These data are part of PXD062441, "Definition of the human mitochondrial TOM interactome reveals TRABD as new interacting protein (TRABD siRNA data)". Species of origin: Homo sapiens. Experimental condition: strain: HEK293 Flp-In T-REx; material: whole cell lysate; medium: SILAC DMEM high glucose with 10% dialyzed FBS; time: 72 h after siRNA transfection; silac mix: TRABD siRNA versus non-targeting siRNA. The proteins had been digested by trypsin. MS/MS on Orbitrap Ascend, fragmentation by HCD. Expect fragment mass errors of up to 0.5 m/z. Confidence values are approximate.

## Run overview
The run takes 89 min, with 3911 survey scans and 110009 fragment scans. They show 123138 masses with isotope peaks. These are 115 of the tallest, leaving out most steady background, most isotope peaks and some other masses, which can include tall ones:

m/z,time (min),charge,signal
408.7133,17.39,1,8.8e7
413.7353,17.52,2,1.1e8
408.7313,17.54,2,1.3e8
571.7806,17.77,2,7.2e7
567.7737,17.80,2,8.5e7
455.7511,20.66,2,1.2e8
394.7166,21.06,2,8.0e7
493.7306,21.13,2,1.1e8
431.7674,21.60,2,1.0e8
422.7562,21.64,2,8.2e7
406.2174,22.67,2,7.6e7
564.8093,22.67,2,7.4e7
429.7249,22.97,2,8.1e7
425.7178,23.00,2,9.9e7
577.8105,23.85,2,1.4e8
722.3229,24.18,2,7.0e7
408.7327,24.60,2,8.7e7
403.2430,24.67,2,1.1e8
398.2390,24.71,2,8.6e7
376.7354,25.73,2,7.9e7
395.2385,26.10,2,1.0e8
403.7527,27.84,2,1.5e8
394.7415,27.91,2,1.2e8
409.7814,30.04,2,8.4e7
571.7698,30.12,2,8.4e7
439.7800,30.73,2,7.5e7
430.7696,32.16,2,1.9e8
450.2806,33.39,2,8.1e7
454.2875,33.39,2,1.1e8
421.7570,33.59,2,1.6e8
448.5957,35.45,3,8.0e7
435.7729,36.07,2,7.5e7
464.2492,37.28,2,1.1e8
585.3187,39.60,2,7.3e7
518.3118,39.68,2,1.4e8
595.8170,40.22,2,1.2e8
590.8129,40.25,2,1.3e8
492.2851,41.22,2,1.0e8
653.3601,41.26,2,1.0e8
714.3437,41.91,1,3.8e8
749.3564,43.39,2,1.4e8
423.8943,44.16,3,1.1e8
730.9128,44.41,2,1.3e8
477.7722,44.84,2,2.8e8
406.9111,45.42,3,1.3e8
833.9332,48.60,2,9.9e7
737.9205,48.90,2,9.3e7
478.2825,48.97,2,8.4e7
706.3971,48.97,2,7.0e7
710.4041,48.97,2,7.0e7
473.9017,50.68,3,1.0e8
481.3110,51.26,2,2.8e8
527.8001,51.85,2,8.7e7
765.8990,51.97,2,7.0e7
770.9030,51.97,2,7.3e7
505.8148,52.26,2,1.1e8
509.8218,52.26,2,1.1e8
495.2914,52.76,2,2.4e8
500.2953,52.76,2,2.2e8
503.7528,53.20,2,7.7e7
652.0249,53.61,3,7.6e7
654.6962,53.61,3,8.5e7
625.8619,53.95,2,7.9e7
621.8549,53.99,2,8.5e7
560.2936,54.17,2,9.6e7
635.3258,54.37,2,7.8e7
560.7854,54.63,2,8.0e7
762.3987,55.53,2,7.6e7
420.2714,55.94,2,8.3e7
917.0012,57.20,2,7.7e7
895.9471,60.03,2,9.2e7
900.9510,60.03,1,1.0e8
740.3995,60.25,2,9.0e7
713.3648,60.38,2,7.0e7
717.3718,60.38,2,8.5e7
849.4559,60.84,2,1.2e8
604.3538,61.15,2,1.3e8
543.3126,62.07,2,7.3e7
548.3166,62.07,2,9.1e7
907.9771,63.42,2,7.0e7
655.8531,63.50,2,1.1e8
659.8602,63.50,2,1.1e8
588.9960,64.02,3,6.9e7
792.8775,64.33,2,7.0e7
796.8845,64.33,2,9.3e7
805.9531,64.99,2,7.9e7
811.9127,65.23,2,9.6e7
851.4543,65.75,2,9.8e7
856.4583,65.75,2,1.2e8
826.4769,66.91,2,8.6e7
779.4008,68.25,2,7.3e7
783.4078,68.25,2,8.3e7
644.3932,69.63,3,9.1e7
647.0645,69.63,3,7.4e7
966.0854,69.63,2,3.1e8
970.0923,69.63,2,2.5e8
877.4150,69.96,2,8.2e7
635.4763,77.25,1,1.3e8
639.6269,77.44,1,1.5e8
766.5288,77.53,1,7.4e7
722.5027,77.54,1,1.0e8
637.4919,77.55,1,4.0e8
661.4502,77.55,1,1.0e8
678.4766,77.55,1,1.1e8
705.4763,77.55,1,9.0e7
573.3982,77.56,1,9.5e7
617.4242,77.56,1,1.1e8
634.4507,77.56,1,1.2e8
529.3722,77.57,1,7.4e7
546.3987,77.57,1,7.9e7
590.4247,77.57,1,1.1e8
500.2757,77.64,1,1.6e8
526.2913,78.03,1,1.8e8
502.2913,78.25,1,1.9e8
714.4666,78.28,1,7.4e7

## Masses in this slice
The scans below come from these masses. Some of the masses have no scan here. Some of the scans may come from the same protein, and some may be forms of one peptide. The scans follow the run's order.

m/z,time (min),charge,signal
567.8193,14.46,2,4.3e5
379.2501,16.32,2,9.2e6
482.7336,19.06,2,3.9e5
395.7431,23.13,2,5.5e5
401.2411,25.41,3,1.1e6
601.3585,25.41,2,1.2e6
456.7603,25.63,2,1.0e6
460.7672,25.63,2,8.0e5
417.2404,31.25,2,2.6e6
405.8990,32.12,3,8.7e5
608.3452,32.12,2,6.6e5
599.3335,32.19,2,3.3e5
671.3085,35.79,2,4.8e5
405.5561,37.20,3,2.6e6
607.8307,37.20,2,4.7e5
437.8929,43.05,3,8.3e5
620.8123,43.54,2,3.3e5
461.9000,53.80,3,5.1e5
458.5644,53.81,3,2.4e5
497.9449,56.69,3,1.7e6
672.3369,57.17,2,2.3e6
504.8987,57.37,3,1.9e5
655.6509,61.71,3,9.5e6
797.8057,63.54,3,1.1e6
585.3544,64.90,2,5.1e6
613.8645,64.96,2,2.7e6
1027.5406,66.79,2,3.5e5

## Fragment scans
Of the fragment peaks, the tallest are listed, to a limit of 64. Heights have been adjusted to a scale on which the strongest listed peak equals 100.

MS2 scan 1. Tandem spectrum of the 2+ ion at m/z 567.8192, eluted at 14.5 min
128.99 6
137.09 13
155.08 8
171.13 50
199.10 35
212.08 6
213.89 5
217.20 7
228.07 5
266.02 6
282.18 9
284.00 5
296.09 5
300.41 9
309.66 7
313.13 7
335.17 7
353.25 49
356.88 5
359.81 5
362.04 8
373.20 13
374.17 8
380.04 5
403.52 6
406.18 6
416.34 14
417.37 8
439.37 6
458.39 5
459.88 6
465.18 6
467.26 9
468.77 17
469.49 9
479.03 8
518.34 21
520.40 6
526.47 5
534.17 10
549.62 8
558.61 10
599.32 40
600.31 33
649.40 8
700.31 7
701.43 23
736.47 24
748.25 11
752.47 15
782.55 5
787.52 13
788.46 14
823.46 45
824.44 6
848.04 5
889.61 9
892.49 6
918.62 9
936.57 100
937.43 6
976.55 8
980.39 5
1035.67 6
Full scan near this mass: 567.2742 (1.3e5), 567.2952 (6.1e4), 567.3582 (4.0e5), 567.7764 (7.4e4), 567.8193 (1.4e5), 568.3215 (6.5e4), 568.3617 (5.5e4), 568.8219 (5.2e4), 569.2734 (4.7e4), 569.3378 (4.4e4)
Top hit: VVLSSQDK(+8.01)DK(+8.01) (confidence 0.99)
Fragment ions:
mz,ion
936.57,y8
171.13,a2
823.46,y7
199.10,b2
736.47,y6
701.43,a7
518.34,y9++
468.77,y8++
137.09,y1-H2O
558.61,parent-H2O++
918.62,y8-H2O
649.40,y5
155.08,y1
937.43,y8 M+1
1035.67,y9
406.18,y3
824.44,y7 M+1
458.39,a5
980.39,b9

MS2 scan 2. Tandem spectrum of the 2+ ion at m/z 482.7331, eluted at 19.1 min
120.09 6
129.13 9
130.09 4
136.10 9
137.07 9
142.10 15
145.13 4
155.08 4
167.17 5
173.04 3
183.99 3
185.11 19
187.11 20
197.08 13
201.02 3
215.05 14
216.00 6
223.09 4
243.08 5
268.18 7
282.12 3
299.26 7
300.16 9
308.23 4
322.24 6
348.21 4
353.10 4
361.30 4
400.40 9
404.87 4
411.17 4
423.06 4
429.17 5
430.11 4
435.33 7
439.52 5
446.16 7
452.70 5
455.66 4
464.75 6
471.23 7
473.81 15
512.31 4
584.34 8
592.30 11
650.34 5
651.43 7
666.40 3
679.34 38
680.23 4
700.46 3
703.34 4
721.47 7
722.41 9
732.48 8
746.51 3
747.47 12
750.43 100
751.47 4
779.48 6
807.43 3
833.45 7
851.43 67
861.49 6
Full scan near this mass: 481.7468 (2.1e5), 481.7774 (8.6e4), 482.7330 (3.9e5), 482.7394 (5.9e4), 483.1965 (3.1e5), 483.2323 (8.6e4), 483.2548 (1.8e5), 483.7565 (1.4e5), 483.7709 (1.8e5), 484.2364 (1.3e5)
Top hit: ITASYEDR(+10.01) (confidence 0.99)
Fragment ions:
mz,ion
750.43,y6
851.43,y7
679.34,y5
187.11,a2
185.11,y1
473.81,parent-H2O++
215.05,b2
197.08,b2-H2O
592.30,y4
300.16,y2
136.10,immonium Y
268.18,b3-H2O
833.45,y7-H2O
167.17,y1-H2O
429.17,y3
680.23,y5 M+1
751.47,y6 M+1

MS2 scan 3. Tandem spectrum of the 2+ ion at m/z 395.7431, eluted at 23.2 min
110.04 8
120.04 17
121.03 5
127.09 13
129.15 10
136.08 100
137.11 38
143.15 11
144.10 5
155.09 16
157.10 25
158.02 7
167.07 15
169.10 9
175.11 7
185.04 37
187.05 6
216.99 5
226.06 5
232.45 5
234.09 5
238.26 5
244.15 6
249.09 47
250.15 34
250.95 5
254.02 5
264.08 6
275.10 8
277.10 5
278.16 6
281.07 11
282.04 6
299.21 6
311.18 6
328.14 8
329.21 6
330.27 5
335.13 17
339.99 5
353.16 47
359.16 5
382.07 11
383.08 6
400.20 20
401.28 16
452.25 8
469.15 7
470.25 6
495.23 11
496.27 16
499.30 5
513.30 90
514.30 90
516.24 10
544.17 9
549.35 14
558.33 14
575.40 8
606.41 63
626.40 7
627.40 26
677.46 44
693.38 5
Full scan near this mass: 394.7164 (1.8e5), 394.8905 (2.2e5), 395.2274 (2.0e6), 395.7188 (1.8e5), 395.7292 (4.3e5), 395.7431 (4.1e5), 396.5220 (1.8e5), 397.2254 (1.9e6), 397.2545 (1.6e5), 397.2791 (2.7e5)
Top hit: LAGPVPAR(+10.01) (confidence 0.99)
Fragment ions:
mz,ion
606.41,y6
353.16,y3
677.46,y7
185.04,y1 or b2
157.10,a2
335.13,y3-H2O
167.07,b2-H2O or y1-H2O
549.35,y5
452.25,y4
311.18,a4
238.26,y2-H2O

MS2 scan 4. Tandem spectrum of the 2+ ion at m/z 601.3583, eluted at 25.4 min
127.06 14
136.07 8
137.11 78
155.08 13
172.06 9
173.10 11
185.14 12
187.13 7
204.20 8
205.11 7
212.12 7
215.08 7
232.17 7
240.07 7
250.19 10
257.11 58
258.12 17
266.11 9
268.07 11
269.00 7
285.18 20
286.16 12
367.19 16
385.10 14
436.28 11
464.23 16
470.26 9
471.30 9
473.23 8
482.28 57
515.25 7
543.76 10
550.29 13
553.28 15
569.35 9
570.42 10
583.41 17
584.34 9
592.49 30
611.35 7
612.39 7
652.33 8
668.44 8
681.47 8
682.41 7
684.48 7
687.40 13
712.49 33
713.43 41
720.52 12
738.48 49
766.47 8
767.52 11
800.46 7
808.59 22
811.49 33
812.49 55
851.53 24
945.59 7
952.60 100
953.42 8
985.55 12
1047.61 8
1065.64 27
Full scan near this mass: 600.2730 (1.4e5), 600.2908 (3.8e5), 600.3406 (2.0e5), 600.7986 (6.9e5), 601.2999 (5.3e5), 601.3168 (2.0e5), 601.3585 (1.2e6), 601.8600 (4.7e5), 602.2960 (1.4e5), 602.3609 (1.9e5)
Top hit: K(+8.01)ITIGQAPTEK(+8.01) (confidence 0.99)
Fragment ions:
mz,ion
952.60,y9
137.11,y1-H2O
482.28,y4
738.48,y7
592.49,parent-H2O++
1065.64,y10
851.53,y8
367.19,y3-H2O
464.23,b4 or y4-H2O
553.28,y5
385.10,y3
155.08,y1
720.52,b7
436.28,a4
250.19,b2
266.11,y2-H2O
1047.61,b10
953.42,y9 M+1
681.47,y6
232.17,b2-H2O
800.46,b8-NH3

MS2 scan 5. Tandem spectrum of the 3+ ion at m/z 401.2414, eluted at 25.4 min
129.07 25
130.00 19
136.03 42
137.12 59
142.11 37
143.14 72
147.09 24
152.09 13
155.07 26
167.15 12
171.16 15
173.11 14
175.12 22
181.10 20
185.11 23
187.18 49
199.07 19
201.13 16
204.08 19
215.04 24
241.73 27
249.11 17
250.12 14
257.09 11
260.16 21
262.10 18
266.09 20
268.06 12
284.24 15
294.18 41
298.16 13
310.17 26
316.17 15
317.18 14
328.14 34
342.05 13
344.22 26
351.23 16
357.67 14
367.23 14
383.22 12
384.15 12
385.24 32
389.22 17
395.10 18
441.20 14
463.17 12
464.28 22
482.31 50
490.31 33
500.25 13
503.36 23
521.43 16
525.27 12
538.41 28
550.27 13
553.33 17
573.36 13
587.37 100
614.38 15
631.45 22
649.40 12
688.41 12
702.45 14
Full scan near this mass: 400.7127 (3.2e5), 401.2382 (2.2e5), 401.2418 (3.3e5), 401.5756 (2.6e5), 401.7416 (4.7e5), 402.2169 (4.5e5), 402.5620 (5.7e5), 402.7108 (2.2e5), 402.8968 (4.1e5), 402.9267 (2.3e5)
Same neutral mass as scan 4, in a different charge state and at about the same time. Shared peaks include that scan's y1, y3, y4 and y5.
Top hit: K(+8.01)ITIGQAPTEK(+8.01) (confidence 0.99)
Fragment ions:
mz,ion
137.12,y1-H2O
482.31,y4
385.24,y3
155.07,y1
464.28,b4 or y4-H2O
553.33,y5
351.23,b3
521.43,b5
284.24,y2
649.40,b6

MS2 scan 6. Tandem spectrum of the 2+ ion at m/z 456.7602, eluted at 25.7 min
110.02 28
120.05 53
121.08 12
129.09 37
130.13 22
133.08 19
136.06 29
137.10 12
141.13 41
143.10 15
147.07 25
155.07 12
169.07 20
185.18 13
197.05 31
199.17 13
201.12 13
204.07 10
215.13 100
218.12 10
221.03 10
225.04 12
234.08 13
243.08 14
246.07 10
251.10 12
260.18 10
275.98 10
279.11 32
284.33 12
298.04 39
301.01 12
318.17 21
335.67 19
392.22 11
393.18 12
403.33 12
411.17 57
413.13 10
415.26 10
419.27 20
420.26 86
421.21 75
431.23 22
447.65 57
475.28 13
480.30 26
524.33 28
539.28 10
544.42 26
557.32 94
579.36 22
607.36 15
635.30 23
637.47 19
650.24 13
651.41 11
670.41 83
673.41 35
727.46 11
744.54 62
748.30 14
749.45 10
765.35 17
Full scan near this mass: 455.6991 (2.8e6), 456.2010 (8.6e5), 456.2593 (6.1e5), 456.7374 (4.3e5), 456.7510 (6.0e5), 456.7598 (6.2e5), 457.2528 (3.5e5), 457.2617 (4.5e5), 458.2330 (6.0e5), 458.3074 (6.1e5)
Top hit: APAEILNGK (confidence 0.99)
Fragment ions:
mz,ion
744.54,y7
447.65,parent-H2O++
141.13,a2
129.09,y1-H2O
673.41,y6
544.42,y5
147.07,y1
431.23,y4
318.17,y3
169.07,b2
204.07,y2

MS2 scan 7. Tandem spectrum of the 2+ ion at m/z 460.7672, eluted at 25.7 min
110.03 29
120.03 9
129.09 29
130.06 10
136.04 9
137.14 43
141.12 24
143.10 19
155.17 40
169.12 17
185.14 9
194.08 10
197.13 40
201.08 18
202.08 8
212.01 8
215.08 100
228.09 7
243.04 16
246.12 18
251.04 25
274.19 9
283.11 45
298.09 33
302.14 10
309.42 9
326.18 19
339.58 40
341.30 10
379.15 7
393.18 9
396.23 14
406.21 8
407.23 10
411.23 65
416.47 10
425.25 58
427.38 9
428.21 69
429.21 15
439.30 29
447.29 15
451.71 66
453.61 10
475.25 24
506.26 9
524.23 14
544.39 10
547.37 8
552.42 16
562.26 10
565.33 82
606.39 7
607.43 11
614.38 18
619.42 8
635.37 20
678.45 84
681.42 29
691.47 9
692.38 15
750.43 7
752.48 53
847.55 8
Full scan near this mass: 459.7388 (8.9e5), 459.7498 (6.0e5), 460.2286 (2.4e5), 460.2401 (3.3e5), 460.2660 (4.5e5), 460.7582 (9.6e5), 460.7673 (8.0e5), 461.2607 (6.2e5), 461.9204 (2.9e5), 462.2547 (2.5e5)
Against scan 6, the neutral mass is about 8.01 Da heavier. Shared peaks include that scan's b2. Shifted by that mass: scan 6's y1 to 155.17, y3 to 326.18, y4 to 439.30, y5 to 552.42, y6 to 681.42.
Top hit: APAEILNGK(+8.01) (confidence 0.99)
Fragment ions:
mz,ion
451.71,parent-H2O++
425.25,y8++
752.48,y7
137.14,y1-H2O
155.17,y1
681.42,y6
439.30,y4
141.12,a2
326.18,y3
169.12,b2
552.42,y5
692.38,b7-NH3
194.08,y2-H2O
341.30,y6++
691.47,b7-H2O

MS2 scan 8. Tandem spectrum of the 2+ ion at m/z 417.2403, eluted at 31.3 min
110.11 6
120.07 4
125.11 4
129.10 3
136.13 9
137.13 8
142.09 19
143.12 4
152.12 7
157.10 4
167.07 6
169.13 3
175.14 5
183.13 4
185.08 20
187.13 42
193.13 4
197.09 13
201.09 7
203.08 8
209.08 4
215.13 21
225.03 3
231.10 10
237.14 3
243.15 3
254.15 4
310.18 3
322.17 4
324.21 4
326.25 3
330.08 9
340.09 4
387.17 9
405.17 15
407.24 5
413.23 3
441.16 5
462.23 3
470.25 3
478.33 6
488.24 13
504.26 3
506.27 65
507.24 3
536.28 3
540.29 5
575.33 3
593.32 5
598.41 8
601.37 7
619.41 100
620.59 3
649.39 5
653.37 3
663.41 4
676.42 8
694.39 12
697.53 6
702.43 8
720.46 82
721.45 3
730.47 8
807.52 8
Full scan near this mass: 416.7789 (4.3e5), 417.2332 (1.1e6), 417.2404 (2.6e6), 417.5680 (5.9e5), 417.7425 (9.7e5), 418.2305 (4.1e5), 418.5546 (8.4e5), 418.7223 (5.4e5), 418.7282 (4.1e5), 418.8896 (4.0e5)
Top hit: ITITGYR(+10.01) (confidence 0.99)
Fragment ions:
mz,ion
619.41,y5
720.46,y6
506.27,y4
187.13,a2
215.13,b2
185.08,y1
405.17,y3
488.24,y4-H2O
197.09,b2-H2O
136.13,immonium Y
387.17,y3-H2O
702.43,y6-H2O
601.37,y5-H2O
167.07,y1-H2O
649.39,b6
721.45,y6 M+1
507.24,y4 M+1
620.59,y5 M+1

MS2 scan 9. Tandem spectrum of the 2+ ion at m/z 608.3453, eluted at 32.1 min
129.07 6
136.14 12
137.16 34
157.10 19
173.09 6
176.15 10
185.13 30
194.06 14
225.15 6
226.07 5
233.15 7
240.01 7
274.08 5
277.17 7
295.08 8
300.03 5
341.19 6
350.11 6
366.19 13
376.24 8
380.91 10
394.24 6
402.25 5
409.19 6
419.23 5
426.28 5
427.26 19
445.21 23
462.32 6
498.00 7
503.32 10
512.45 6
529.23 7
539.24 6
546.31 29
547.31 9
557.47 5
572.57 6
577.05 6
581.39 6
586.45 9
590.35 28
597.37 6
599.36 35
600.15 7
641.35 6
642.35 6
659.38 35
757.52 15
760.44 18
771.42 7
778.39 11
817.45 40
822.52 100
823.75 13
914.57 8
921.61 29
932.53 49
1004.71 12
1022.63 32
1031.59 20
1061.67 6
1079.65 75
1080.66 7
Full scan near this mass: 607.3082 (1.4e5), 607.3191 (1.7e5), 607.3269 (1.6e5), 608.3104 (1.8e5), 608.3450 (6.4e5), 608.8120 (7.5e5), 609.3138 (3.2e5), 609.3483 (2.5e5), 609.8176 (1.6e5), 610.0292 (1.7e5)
Top hit: K(+8.01)GTVYLTPYR(+10.01) (confidence 0.99)
Fragment ions:
mz,ion
822.52,y6
1079.65,y9
659.38,y5
599.36,parent-H2O++
1022.63,y8
185.13,y1
921.61,y7
546.31,y4
445.21,y3
1031.59,b9
427.26,y3-H2O
194.06,b2
366.19,a4
1004.71,y8-H2O
136.14,immonium Y
176.15,b2-H2O
547.31,y4 M+1
295.08,b3
376.24,b4-H2O
277.17,b3-H2O
771.42,b7
1080.66,y9 M+1
641.35,y5-H2O
1061.67,y9-H2O
539.24,b5-H2O
394.24,b4
557.47,b5

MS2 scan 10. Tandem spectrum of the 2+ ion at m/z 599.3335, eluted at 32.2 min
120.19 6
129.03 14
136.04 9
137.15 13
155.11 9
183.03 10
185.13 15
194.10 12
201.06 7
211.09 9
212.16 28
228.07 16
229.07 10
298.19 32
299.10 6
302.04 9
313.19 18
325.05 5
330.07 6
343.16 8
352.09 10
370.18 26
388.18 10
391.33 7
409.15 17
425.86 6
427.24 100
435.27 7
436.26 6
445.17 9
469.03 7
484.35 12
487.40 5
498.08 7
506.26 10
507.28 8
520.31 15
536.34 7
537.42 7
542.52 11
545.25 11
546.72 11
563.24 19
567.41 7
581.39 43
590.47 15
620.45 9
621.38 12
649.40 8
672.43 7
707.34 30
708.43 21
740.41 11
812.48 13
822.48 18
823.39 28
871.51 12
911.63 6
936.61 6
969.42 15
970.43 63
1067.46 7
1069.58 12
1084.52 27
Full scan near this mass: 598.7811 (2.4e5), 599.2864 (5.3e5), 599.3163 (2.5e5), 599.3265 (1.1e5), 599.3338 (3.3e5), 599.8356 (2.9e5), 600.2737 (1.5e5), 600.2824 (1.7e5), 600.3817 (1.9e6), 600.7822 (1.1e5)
Top hit: KGTVYLTPYR (confidence 0.90)
Fragment ions:
mz,ion
590.47,parent-H2O++
812.48,y6
1069.58,y9
136.04,immonium Y
649.40,y5
536.34,y4
435.27,y3
911.63,y7

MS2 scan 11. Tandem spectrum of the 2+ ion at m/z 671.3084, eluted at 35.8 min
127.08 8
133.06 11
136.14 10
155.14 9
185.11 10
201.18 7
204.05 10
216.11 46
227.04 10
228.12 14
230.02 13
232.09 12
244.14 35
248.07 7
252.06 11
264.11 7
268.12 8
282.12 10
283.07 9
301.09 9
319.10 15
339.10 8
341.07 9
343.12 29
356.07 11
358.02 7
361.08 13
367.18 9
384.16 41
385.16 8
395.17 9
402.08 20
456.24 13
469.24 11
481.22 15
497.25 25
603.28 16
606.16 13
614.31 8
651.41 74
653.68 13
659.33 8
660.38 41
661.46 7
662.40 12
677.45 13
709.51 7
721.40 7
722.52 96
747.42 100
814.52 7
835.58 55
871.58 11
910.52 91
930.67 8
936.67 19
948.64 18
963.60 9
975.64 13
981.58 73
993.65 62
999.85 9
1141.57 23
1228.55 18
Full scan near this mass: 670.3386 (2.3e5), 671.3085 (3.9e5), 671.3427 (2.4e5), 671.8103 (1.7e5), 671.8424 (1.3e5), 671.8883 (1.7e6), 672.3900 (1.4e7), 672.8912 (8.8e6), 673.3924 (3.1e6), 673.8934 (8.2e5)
Top hit: LSC(+57.02)AYSGFSSPR(+10.01) (confidence 0.99)
Fragment ions:
mz,ion
747.42,y7
910.52,y8
981.58,y9
660.38,y6
343.12,b3-H2O
1141.57,y10
1228.55,y11
603.28,y5
456.24,y4
361.08,b3
662.40,parent-H2O++
136.14,immonium Y
185.11,y1
282.12,y2
721.40,b7-H2O
661.46,y6 M+1
264.11,y2-H2O
201.18,b2

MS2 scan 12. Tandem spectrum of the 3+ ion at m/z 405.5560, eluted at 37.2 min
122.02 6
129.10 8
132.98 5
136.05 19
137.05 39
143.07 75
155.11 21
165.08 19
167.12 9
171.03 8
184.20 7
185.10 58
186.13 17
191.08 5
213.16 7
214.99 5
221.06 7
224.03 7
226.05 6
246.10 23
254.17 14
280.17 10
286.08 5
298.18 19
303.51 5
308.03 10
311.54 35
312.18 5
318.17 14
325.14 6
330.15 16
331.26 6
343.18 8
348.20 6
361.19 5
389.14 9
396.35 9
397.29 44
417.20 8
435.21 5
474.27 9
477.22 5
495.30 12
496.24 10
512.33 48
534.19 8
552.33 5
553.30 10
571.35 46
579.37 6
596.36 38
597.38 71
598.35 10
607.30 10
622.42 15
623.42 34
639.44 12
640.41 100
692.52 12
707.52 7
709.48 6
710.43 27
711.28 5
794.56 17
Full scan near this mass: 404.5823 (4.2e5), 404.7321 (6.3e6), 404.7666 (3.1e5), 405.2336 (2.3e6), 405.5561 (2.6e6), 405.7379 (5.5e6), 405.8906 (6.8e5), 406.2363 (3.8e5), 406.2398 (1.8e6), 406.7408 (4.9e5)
Top hit: FC(+57.02)LSK(+8.01)PGVYK(+8.01) (confidence 0.99)
Fragment ions:
mz,ion
571.35,y5
137.05,y1-H2O
155.11,y1
136.05,immonium Y
794.56,y7
318.17,y2
280.17,a2
308.03,b2
474.27,y4
417.20,y3
707.52,y6
286.08,y5++

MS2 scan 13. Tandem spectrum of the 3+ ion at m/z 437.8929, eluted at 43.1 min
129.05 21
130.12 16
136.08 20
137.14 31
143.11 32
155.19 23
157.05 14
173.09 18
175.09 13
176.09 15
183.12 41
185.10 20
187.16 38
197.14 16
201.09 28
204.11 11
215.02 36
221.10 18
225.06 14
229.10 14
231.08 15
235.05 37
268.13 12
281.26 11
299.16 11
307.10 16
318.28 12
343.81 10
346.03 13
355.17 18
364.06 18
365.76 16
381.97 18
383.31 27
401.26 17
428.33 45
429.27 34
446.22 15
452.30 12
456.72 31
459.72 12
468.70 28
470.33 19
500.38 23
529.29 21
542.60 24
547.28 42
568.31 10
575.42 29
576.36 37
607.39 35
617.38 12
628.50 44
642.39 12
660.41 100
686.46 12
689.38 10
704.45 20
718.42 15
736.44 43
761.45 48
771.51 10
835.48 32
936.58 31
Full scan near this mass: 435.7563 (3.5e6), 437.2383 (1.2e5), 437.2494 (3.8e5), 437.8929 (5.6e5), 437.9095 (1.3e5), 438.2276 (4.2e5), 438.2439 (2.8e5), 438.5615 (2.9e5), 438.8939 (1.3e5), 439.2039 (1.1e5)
Top hit: LDFTVEHDSLK(+8.01) (confidence 0.99)
Fragment ions:
mz,ion
736.44,y6
576.36,b5
607.39,y5
835.48,y7
137.14,y1-H2O
936.58,y8
201.09,a2
542.60,y9++
155.19,y1
470.33,y4
355.17,y3
718.42,y6-H2O
229.10,b2
452.30,y4-H2O
268.13,y2

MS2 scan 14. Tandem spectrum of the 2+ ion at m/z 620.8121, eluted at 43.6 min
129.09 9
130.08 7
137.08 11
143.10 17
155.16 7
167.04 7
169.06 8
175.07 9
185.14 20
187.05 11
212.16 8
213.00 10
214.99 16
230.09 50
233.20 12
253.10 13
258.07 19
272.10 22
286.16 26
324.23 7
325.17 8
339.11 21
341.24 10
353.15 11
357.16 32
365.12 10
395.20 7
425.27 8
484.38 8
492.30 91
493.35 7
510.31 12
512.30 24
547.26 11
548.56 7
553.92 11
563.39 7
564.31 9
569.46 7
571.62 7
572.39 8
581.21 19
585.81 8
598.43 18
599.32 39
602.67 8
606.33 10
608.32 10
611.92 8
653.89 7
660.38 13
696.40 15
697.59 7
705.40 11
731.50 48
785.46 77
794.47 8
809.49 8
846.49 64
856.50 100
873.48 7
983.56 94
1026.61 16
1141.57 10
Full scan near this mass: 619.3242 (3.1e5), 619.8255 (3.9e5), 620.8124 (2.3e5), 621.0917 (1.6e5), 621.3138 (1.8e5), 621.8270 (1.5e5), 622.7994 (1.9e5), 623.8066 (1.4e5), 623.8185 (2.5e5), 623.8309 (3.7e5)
Top hit: VDGIAWSPETR(+10.01) (confidence 0.99)
Fragment ions:
mz,ion
856.50,y7
785.46,y6
599.32,y5
357.16,a4
286.16,y2
512.30,y4
272.10,b3
185.14,y1
1026.61,y9
214.99,b2
187.05,a2
1141.57,y10
611.92,parent-H2O++
809.49,b8-NH3
167.04,y1-H2O

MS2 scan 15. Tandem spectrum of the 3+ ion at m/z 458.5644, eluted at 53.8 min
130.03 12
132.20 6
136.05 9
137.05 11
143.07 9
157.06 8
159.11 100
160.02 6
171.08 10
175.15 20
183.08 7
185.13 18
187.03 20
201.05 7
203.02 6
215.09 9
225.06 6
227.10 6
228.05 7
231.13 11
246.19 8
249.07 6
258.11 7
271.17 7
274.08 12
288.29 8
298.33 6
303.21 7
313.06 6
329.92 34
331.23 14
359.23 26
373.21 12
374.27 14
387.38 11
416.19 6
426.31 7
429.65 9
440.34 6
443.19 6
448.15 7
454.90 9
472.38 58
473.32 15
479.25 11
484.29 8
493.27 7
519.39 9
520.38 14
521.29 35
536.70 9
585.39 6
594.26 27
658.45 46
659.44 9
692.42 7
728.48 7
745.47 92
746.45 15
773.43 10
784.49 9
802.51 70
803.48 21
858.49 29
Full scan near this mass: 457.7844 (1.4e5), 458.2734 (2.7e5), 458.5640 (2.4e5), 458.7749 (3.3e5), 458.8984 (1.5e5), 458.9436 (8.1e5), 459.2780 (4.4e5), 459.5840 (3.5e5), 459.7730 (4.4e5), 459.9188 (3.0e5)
Top hit: SVDDVLSHFAQR (confidence 0.99)
Fragment ions:
mz,ion
159.11,a2
745.47,y6
658.45,y5
521.29,y4
329.92,y5++
858.49,y7
594.26,y10++
175.15,y1
187.03,b2
746.45,y6 M+1
374.27,y3
373.21,y6++
274.08,a3
479.25,y8++
659.44,y5 M+1
429.65,y7++ or y11+++
536.70,y9++ or b10++
303.21,y2
585.39,y10-H2O++

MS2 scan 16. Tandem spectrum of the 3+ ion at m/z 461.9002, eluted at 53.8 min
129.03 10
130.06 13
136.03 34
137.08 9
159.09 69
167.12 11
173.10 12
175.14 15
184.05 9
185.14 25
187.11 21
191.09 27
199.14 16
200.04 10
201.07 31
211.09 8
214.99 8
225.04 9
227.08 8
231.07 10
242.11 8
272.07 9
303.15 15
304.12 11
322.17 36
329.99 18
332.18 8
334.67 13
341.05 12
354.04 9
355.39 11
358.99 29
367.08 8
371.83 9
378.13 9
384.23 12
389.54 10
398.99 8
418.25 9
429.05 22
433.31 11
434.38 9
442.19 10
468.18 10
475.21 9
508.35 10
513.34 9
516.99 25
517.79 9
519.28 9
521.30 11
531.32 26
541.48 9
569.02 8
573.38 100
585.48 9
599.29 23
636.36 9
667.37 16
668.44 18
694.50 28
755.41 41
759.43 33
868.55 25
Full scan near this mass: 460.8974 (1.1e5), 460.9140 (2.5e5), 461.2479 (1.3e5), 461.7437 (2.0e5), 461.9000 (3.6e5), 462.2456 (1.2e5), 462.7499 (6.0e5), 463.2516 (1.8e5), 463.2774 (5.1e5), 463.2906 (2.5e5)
Compared with scan 15, the neutral mass is about 10.01 Da heavier. The peaks in common include scan 15's b2. Shifted by that mass: that scan's y1 to 185.14, y3 to 384.23, y4 to 531.32, y5 to 668.44, y6 to 755.41.
Top hit: SVDDVLSHFAQR(+10.01) (confidence 0.99)
Fragment ions:
mz,ion
159.09,a2
755.41,y6
358.99,b7++
531.32,y4
868.55,y7
185.14,y1
599.29,y10++
187.11,b2
668.44,y5
384.23,y3
167.12,y1-H2O
378.13,y6++
513.34,y4-H2O

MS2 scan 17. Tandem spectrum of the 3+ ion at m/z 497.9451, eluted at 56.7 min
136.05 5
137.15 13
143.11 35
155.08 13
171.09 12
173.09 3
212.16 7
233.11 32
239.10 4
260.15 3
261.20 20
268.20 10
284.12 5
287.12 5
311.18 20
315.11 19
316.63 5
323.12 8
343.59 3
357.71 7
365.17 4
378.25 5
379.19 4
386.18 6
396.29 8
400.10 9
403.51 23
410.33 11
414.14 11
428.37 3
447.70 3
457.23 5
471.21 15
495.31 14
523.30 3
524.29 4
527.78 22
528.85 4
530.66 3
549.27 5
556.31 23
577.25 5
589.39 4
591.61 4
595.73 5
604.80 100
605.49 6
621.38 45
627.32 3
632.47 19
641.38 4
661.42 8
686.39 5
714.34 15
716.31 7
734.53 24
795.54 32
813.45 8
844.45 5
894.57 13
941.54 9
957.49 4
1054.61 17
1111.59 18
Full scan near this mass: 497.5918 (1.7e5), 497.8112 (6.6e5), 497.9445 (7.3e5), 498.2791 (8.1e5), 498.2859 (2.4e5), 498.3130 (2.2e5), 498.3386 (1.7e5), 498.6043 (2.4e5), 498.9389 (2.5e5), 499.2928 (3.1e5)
Top hit: GLLPGC(+57.02)VYHVQLK(+8.01) (confidence 0.99)
Fragment ions:
mz,ion
604.80,y10++
143.11,a2
795.54,y6
556.31,y9++
527.78,y8++
632.47,y5
1111.59,y9
1054.61,y8
495.31,y4
894.57,y7
137.15,y1-H2O
155.08,y1
171.09,b2
410.33,a5
268.20,y2
396.29,y3
661.42,y11++
284.12,b3
378.25,y3-H2O
136.05,immonium Y
447.70,y7++

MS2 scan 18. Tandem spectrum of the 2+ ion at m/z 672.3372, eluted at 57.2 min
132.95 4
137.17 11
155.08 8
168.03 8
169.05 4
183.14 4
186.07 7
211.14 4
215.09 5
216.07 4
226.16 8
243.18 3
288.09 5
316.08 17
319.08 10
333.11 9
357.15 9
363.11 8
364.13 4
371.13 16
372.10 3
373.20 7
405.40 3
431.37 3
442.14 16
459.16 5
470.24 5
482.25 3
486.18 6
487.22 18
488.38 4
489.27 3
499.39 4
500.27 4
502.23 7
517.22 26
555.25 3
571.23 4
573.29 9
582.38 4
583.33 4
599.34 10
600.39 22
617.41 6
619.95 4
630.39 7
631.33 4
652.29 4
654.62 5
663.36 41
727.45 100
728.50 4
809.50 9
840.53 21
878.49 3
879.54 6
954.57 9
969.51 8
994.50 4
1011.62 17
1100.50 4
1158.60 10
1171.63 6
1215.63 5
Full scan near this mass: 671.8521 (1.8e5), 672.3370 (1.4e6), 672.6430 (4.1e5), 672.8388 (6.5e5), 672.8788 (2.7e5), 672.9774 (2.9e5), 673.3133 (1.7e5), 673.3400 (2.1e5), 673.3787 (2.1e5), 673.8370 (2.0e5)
Top hit: QGFGNLPIC(+57.02)MAK(+8.01) (confidence 0.99)
Fragment ions:
mz,ion
727.45,y6
663.36,parent-H2O++
517.22,y4
600.39,b6-NH3
840.53,y7
487.22,b5-NH3
1011.62,y9
316.08,b3-NH3
137.17,y1-H2O
599.34,b6-H2O
1158.60,y10
357.15,y3
333.11,b3
954.57,y8
809.50,b8-H2O
969.51,b9-H2O
226.16,y2
168.03,b2-H2O
155.08,y1
373.20,b4-NH3
630.39,y5
186.07,b2
486.18,b5-H2O
1171.63,b11-H2O
617.41,b6
1215.63,y11
488.38,b5-NH3 M+1
994.50,y9-NH3
500.27,y4-NH3
728.50,y6 M+1
631.33,y5 M+1
1100.50,b10-H2O

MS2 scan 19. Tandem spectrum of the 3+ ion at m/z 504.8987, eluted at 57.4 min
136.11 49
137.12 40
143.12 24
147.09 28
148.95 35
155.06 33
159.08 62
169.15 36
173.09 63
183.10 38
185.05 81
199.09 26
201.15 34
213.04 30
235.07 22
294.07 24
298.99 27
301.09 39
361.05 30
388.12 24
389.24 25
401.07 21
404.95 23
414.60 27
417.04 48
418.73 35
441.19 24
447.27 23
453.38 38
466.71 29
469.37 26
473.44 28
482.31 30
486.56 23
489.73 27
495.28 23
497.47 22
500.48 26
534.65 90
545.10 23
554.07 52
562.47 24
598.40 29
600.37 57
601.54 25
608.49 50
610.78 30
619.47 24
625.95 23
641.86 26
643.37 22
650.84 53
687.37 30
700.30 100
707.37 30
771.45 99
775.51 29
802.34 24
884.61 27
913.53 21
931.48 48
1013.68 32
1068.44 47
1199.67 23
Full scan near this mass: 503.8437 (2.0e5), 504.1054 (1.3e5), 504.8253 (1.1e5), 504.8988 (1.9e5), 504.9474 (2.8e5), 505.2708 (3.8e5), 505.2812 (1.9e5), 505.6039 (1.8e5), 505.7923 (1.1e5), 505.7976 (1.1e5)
Top hit: ISIMHEDWC(+57.02)WK(+8.01) (confidence 0.99)
Fragment ions:
mz,ion
700.30,y10++
534.65,y7++
173.09,a2
159.08,immonium W
600.37,y8++
931.48,y6
1068.44,y7
183.10,b2-H2O
201.15,b2
155.06,y1
687.37,y4
802.34,y5
404.95,b7-H2O++

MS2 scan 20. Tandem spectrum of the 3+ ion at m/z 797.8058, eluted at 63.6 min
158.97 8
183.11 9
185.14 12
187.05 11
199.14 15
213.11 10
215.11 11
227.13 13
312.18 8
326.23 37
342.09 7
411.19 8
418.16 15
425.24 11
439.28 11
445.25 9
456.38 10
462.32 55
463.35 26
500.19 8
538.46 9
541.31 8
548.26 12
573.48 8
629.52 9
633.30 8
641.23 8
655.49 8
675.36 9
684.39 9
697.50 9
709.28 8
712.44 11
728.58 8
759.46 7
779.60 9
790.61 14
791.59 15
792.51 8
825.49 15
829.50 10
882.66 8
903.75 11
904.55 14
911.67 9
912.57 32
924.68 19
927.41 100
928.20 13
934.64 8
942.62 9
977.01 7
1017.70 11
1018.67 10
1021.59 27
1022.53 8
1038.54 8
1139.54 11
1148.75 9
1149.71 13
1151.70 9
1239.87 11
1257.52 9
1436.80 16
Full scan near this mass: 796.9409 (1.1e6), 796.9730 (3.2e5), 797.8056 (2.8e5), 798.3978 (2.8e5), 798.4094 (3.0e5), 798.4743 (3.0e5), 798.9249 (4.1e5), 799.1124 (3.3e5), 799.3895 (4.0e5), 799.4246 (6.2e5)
Top hit: LIVLVPPSK(+8.01)PTVNIPSSATIGNR(+10.01) (confidence 0.98)
Fragment ions:
mz,ion
927.41,y18++
326.23,b3
912.57,y9
1436.80,y14
199.14,a2
791.59,a8
227.13,b2
185.14,y1
1139.54,y11 or y22++
439.28,b4
684.39,b13++
911.67,b18++
538.46,b5
641.23,y6
977.01,y19++

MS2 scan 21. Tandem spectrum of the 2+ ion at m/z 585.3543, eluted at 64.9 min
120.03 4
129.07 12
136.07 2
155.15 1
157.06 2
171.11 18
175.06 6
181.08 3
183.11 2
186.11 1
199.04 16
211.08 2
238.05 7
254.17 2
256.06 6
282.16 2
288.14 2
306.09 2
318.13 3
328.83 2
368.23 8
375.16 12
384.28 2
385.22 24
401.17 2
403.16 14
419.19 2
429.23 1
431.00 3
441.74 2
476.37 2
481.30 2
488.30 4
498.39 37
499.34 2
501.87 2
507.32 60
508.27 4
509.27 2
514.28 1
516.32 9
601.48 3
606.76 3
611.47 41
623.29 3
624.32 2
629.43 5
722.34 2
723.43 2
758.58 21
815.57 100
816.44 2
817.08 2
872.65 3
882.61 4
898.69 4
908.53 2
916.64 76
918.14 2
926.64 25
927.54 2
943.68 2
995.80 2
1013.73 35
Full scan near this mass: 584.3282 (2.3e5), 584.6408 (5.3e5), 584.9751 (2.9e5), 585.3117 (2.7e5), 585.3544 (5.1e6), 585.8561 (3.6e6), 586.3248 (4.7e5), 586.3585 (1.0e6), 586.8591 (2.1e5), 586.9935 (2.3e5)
Top hit: GVPTGFILPIR (confidence 0.99)
Fragment ions:
mz,ion
815.57,y7
916.64,y8
507.32,y9++
611.47,y5
498.39,y4
1013.73,y9
385.22,y3
758.58,y6
129.07,a2
368.23,y3-NH3
175.06,y1
120.03,immonium F
882.61,b9
898.69,y8-H2O
816.44,y7 M+1
499.34,y4 M+1
288.14,y2

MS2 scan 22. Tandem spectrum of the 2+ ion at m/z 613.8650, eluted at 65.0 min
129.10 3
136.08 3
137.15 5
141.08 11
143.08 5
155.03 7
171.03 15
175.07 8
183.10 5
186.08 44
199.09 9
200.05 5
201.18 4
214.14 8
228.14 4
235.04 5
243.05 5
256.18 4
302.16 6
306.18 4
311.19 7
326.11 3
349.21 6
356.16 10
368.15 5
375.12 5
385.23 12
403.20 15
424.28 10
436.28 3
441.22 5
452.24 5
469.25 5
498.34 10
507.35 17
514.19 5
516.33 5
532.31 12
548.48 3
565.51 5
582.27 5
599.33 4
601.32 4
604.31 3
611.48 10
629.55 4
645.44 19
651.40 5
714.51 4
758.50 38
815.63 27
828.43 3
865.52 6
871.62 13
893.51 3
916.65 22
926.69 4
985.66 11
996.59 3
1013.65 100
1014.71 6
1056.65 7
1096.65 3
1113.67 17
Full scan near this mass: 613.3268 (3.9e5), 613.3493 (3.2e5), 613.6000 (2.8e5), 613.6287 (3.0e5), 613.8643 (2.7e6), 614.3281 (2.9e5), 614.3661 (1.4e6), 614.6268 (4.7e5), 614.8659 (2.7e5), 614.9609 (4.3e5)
Compared with scan 21, this peptide measures about 57.02 Da heavier. Recurring here: scan 21's y3, y4, y5, y6, y7, y8, y9 and y9++.
Top hit: (+57.02)-GVPTGFILPIR (confidence 0.70)
Fragment ions:
mz,ion
1013.65,y9
186.08,a2
758.50,y6
815.63,y7
916.65,y8
507.35,y9++
385.23,y3
611.48,y5
498.34,y4
175.07,y1
214.14,b2
311.19,b3
1014.71,y9 M+1
469.25,b5
441.22,a5
368.15,y3-NH3
996.59,y9-NH3

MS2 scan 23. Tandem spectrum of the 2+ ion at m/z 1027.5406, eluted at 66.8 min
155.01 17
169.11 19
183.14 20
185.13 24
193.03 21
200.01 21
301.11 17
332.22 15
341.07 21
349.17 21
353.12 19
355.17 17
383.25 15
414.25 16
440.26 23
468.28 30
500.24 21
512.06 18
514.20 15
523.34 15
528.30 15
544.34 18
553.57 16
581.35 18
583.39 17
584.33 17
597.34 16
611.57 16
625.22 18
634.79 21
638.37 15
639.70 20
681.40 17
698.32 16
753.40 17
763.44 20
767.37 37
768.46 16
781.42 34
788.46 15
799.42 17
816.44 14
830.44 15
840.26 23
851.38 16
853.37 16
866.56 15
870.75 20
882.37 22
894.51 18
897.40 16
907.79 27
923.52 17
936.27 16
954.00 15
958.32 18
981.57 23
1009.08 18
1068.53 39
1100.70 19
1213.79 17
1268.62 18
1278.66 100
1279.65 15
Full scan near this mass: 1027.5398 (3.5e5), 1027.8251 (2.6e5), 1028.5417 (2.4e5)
Top hit: VIEVGNNDIDDVNIIVFR(+10.01) (confidence 0.50)
Fragment ions:
mz,ion
185.13,y1
870.75,y7
1100.70,y9
544.34,y4
1213.79,y10
414.25,y3-NH3
698.32,a7
332.22,y2

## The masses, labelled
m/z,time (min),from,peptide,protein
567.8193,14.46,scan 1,VVLSSQDK(+8.01)DK(+8.01),NOMO1 (or a close relative)
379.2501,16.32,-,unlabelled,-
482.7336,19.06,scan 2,ITASYEDR(+10.01),F11R
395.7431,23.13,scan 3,LAGPVPAR(+10.01),DNAAF5
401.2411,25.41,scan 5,K(+8.01)ITIGQAPTEK(+8.01),MTHFD1
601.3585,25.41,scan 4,K(+8.01)ITIGQAPTEK(+8.01),MTHFD1
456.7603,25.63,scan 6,APAEILNGK,MTHFD1
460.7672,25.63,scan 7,APAEILNGK(+8.01),MTHFD1
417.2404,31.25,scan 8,ITITGYR(+10.01),NOMO1 (or a close relative)
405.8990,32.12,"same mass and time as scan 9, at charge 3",K(+8.01)GTVYLTPYR(+10.01),WBP2
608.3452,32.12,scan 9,K(+8.01)GTVYLTPYR(+10.01),WBP2
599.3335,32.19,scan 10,KGTVYLTPYR,WBP2
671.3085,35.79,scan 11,LSC(+57.02)AYSGFSSPR(+10.01),F11R
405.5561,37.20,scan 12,FC(+57.02)LSK(+8.01)PGVYK(+8.01),NOMO1 (or a close relative)
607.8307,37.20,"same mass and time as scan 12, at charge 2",FC(+57.02)LSK(+8.01)PGVYK(+8.01),NOMO1 (or a close relative)
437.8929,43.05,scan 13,LDFTVEHDSLK(+8.01),NOMO1 (or a close relative)
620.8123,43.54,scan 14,VDGIAWSPETR(+10.01),NUP37
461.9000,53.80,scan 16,SVDDVLSHFAQR(+10.01),DNAAF5
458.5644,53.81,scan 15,SVDDVLSHFAQR,DNAAF5
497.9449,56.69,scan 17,GLLPGC(+57.02)VYHVQLK(+8.01),NOMO1 (or a close relative)
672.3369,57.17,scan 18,QGFGNLPIC(+57.02)MAK(+8.01),MTHFD1 (or a close relative)
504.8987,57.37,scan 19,ISIMHEDWC(+57.02)WK(+8.01),NOMO1 (or a close relative)
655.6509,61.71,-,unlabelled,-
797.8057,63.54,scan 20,LIVLVPPSK(+8.01)PTVNIPSSATIGNR(+10.01),F11R
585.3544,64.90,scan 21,GVPTGFILPIR,MTHFD1
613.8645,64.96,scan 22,(+57.02)-GVPTGFILPIR (uncertain),"MTHFD1, if the peptide is right"
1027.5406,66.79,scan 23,VIEVGNNDIDDVNIIVFR(+10.01) (only a guess),"NOMO1 (or a close relative), if the peptide is right"

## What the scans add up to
- Scans 1, 8, 12, 13, 17 and 19: 6 peptides of BOS complex subunit NOMO1 (NOMO1, Q15155). These scans cover residues 309-319, 431-440, 557-567, 626-635, 952-958 and 1007-1019 of its 1222 residues. Each could also come from a close relative. Scan 23 may belong here too.
- Scans 2, 11 and 20: 3 peptides of Junctional adhesion molecule A (F11R, Q9Y624). These scans cover residues 48-59, 79-86 and 126-148 of its 299 residues.
- Scans 3, 15 and 16: 2 peptides of Dynein axonemal assembly factor 5 (DNAAF5, Q86Y56). These scans cover residues 125-132 and 242-253 of its 855 residues.
- Scans 4, 5, 6, 7, 18 and 21: 4 peptides of C-1-tetrahydrofolate synthase, cytoplasmic (MTHFD1, P11586). These scans cover residues 2-10, 543-553, 855-866 and 879-889 of its 935 residues. 1 of the peptides could also come from a close relative. Scan 22 may belong here too.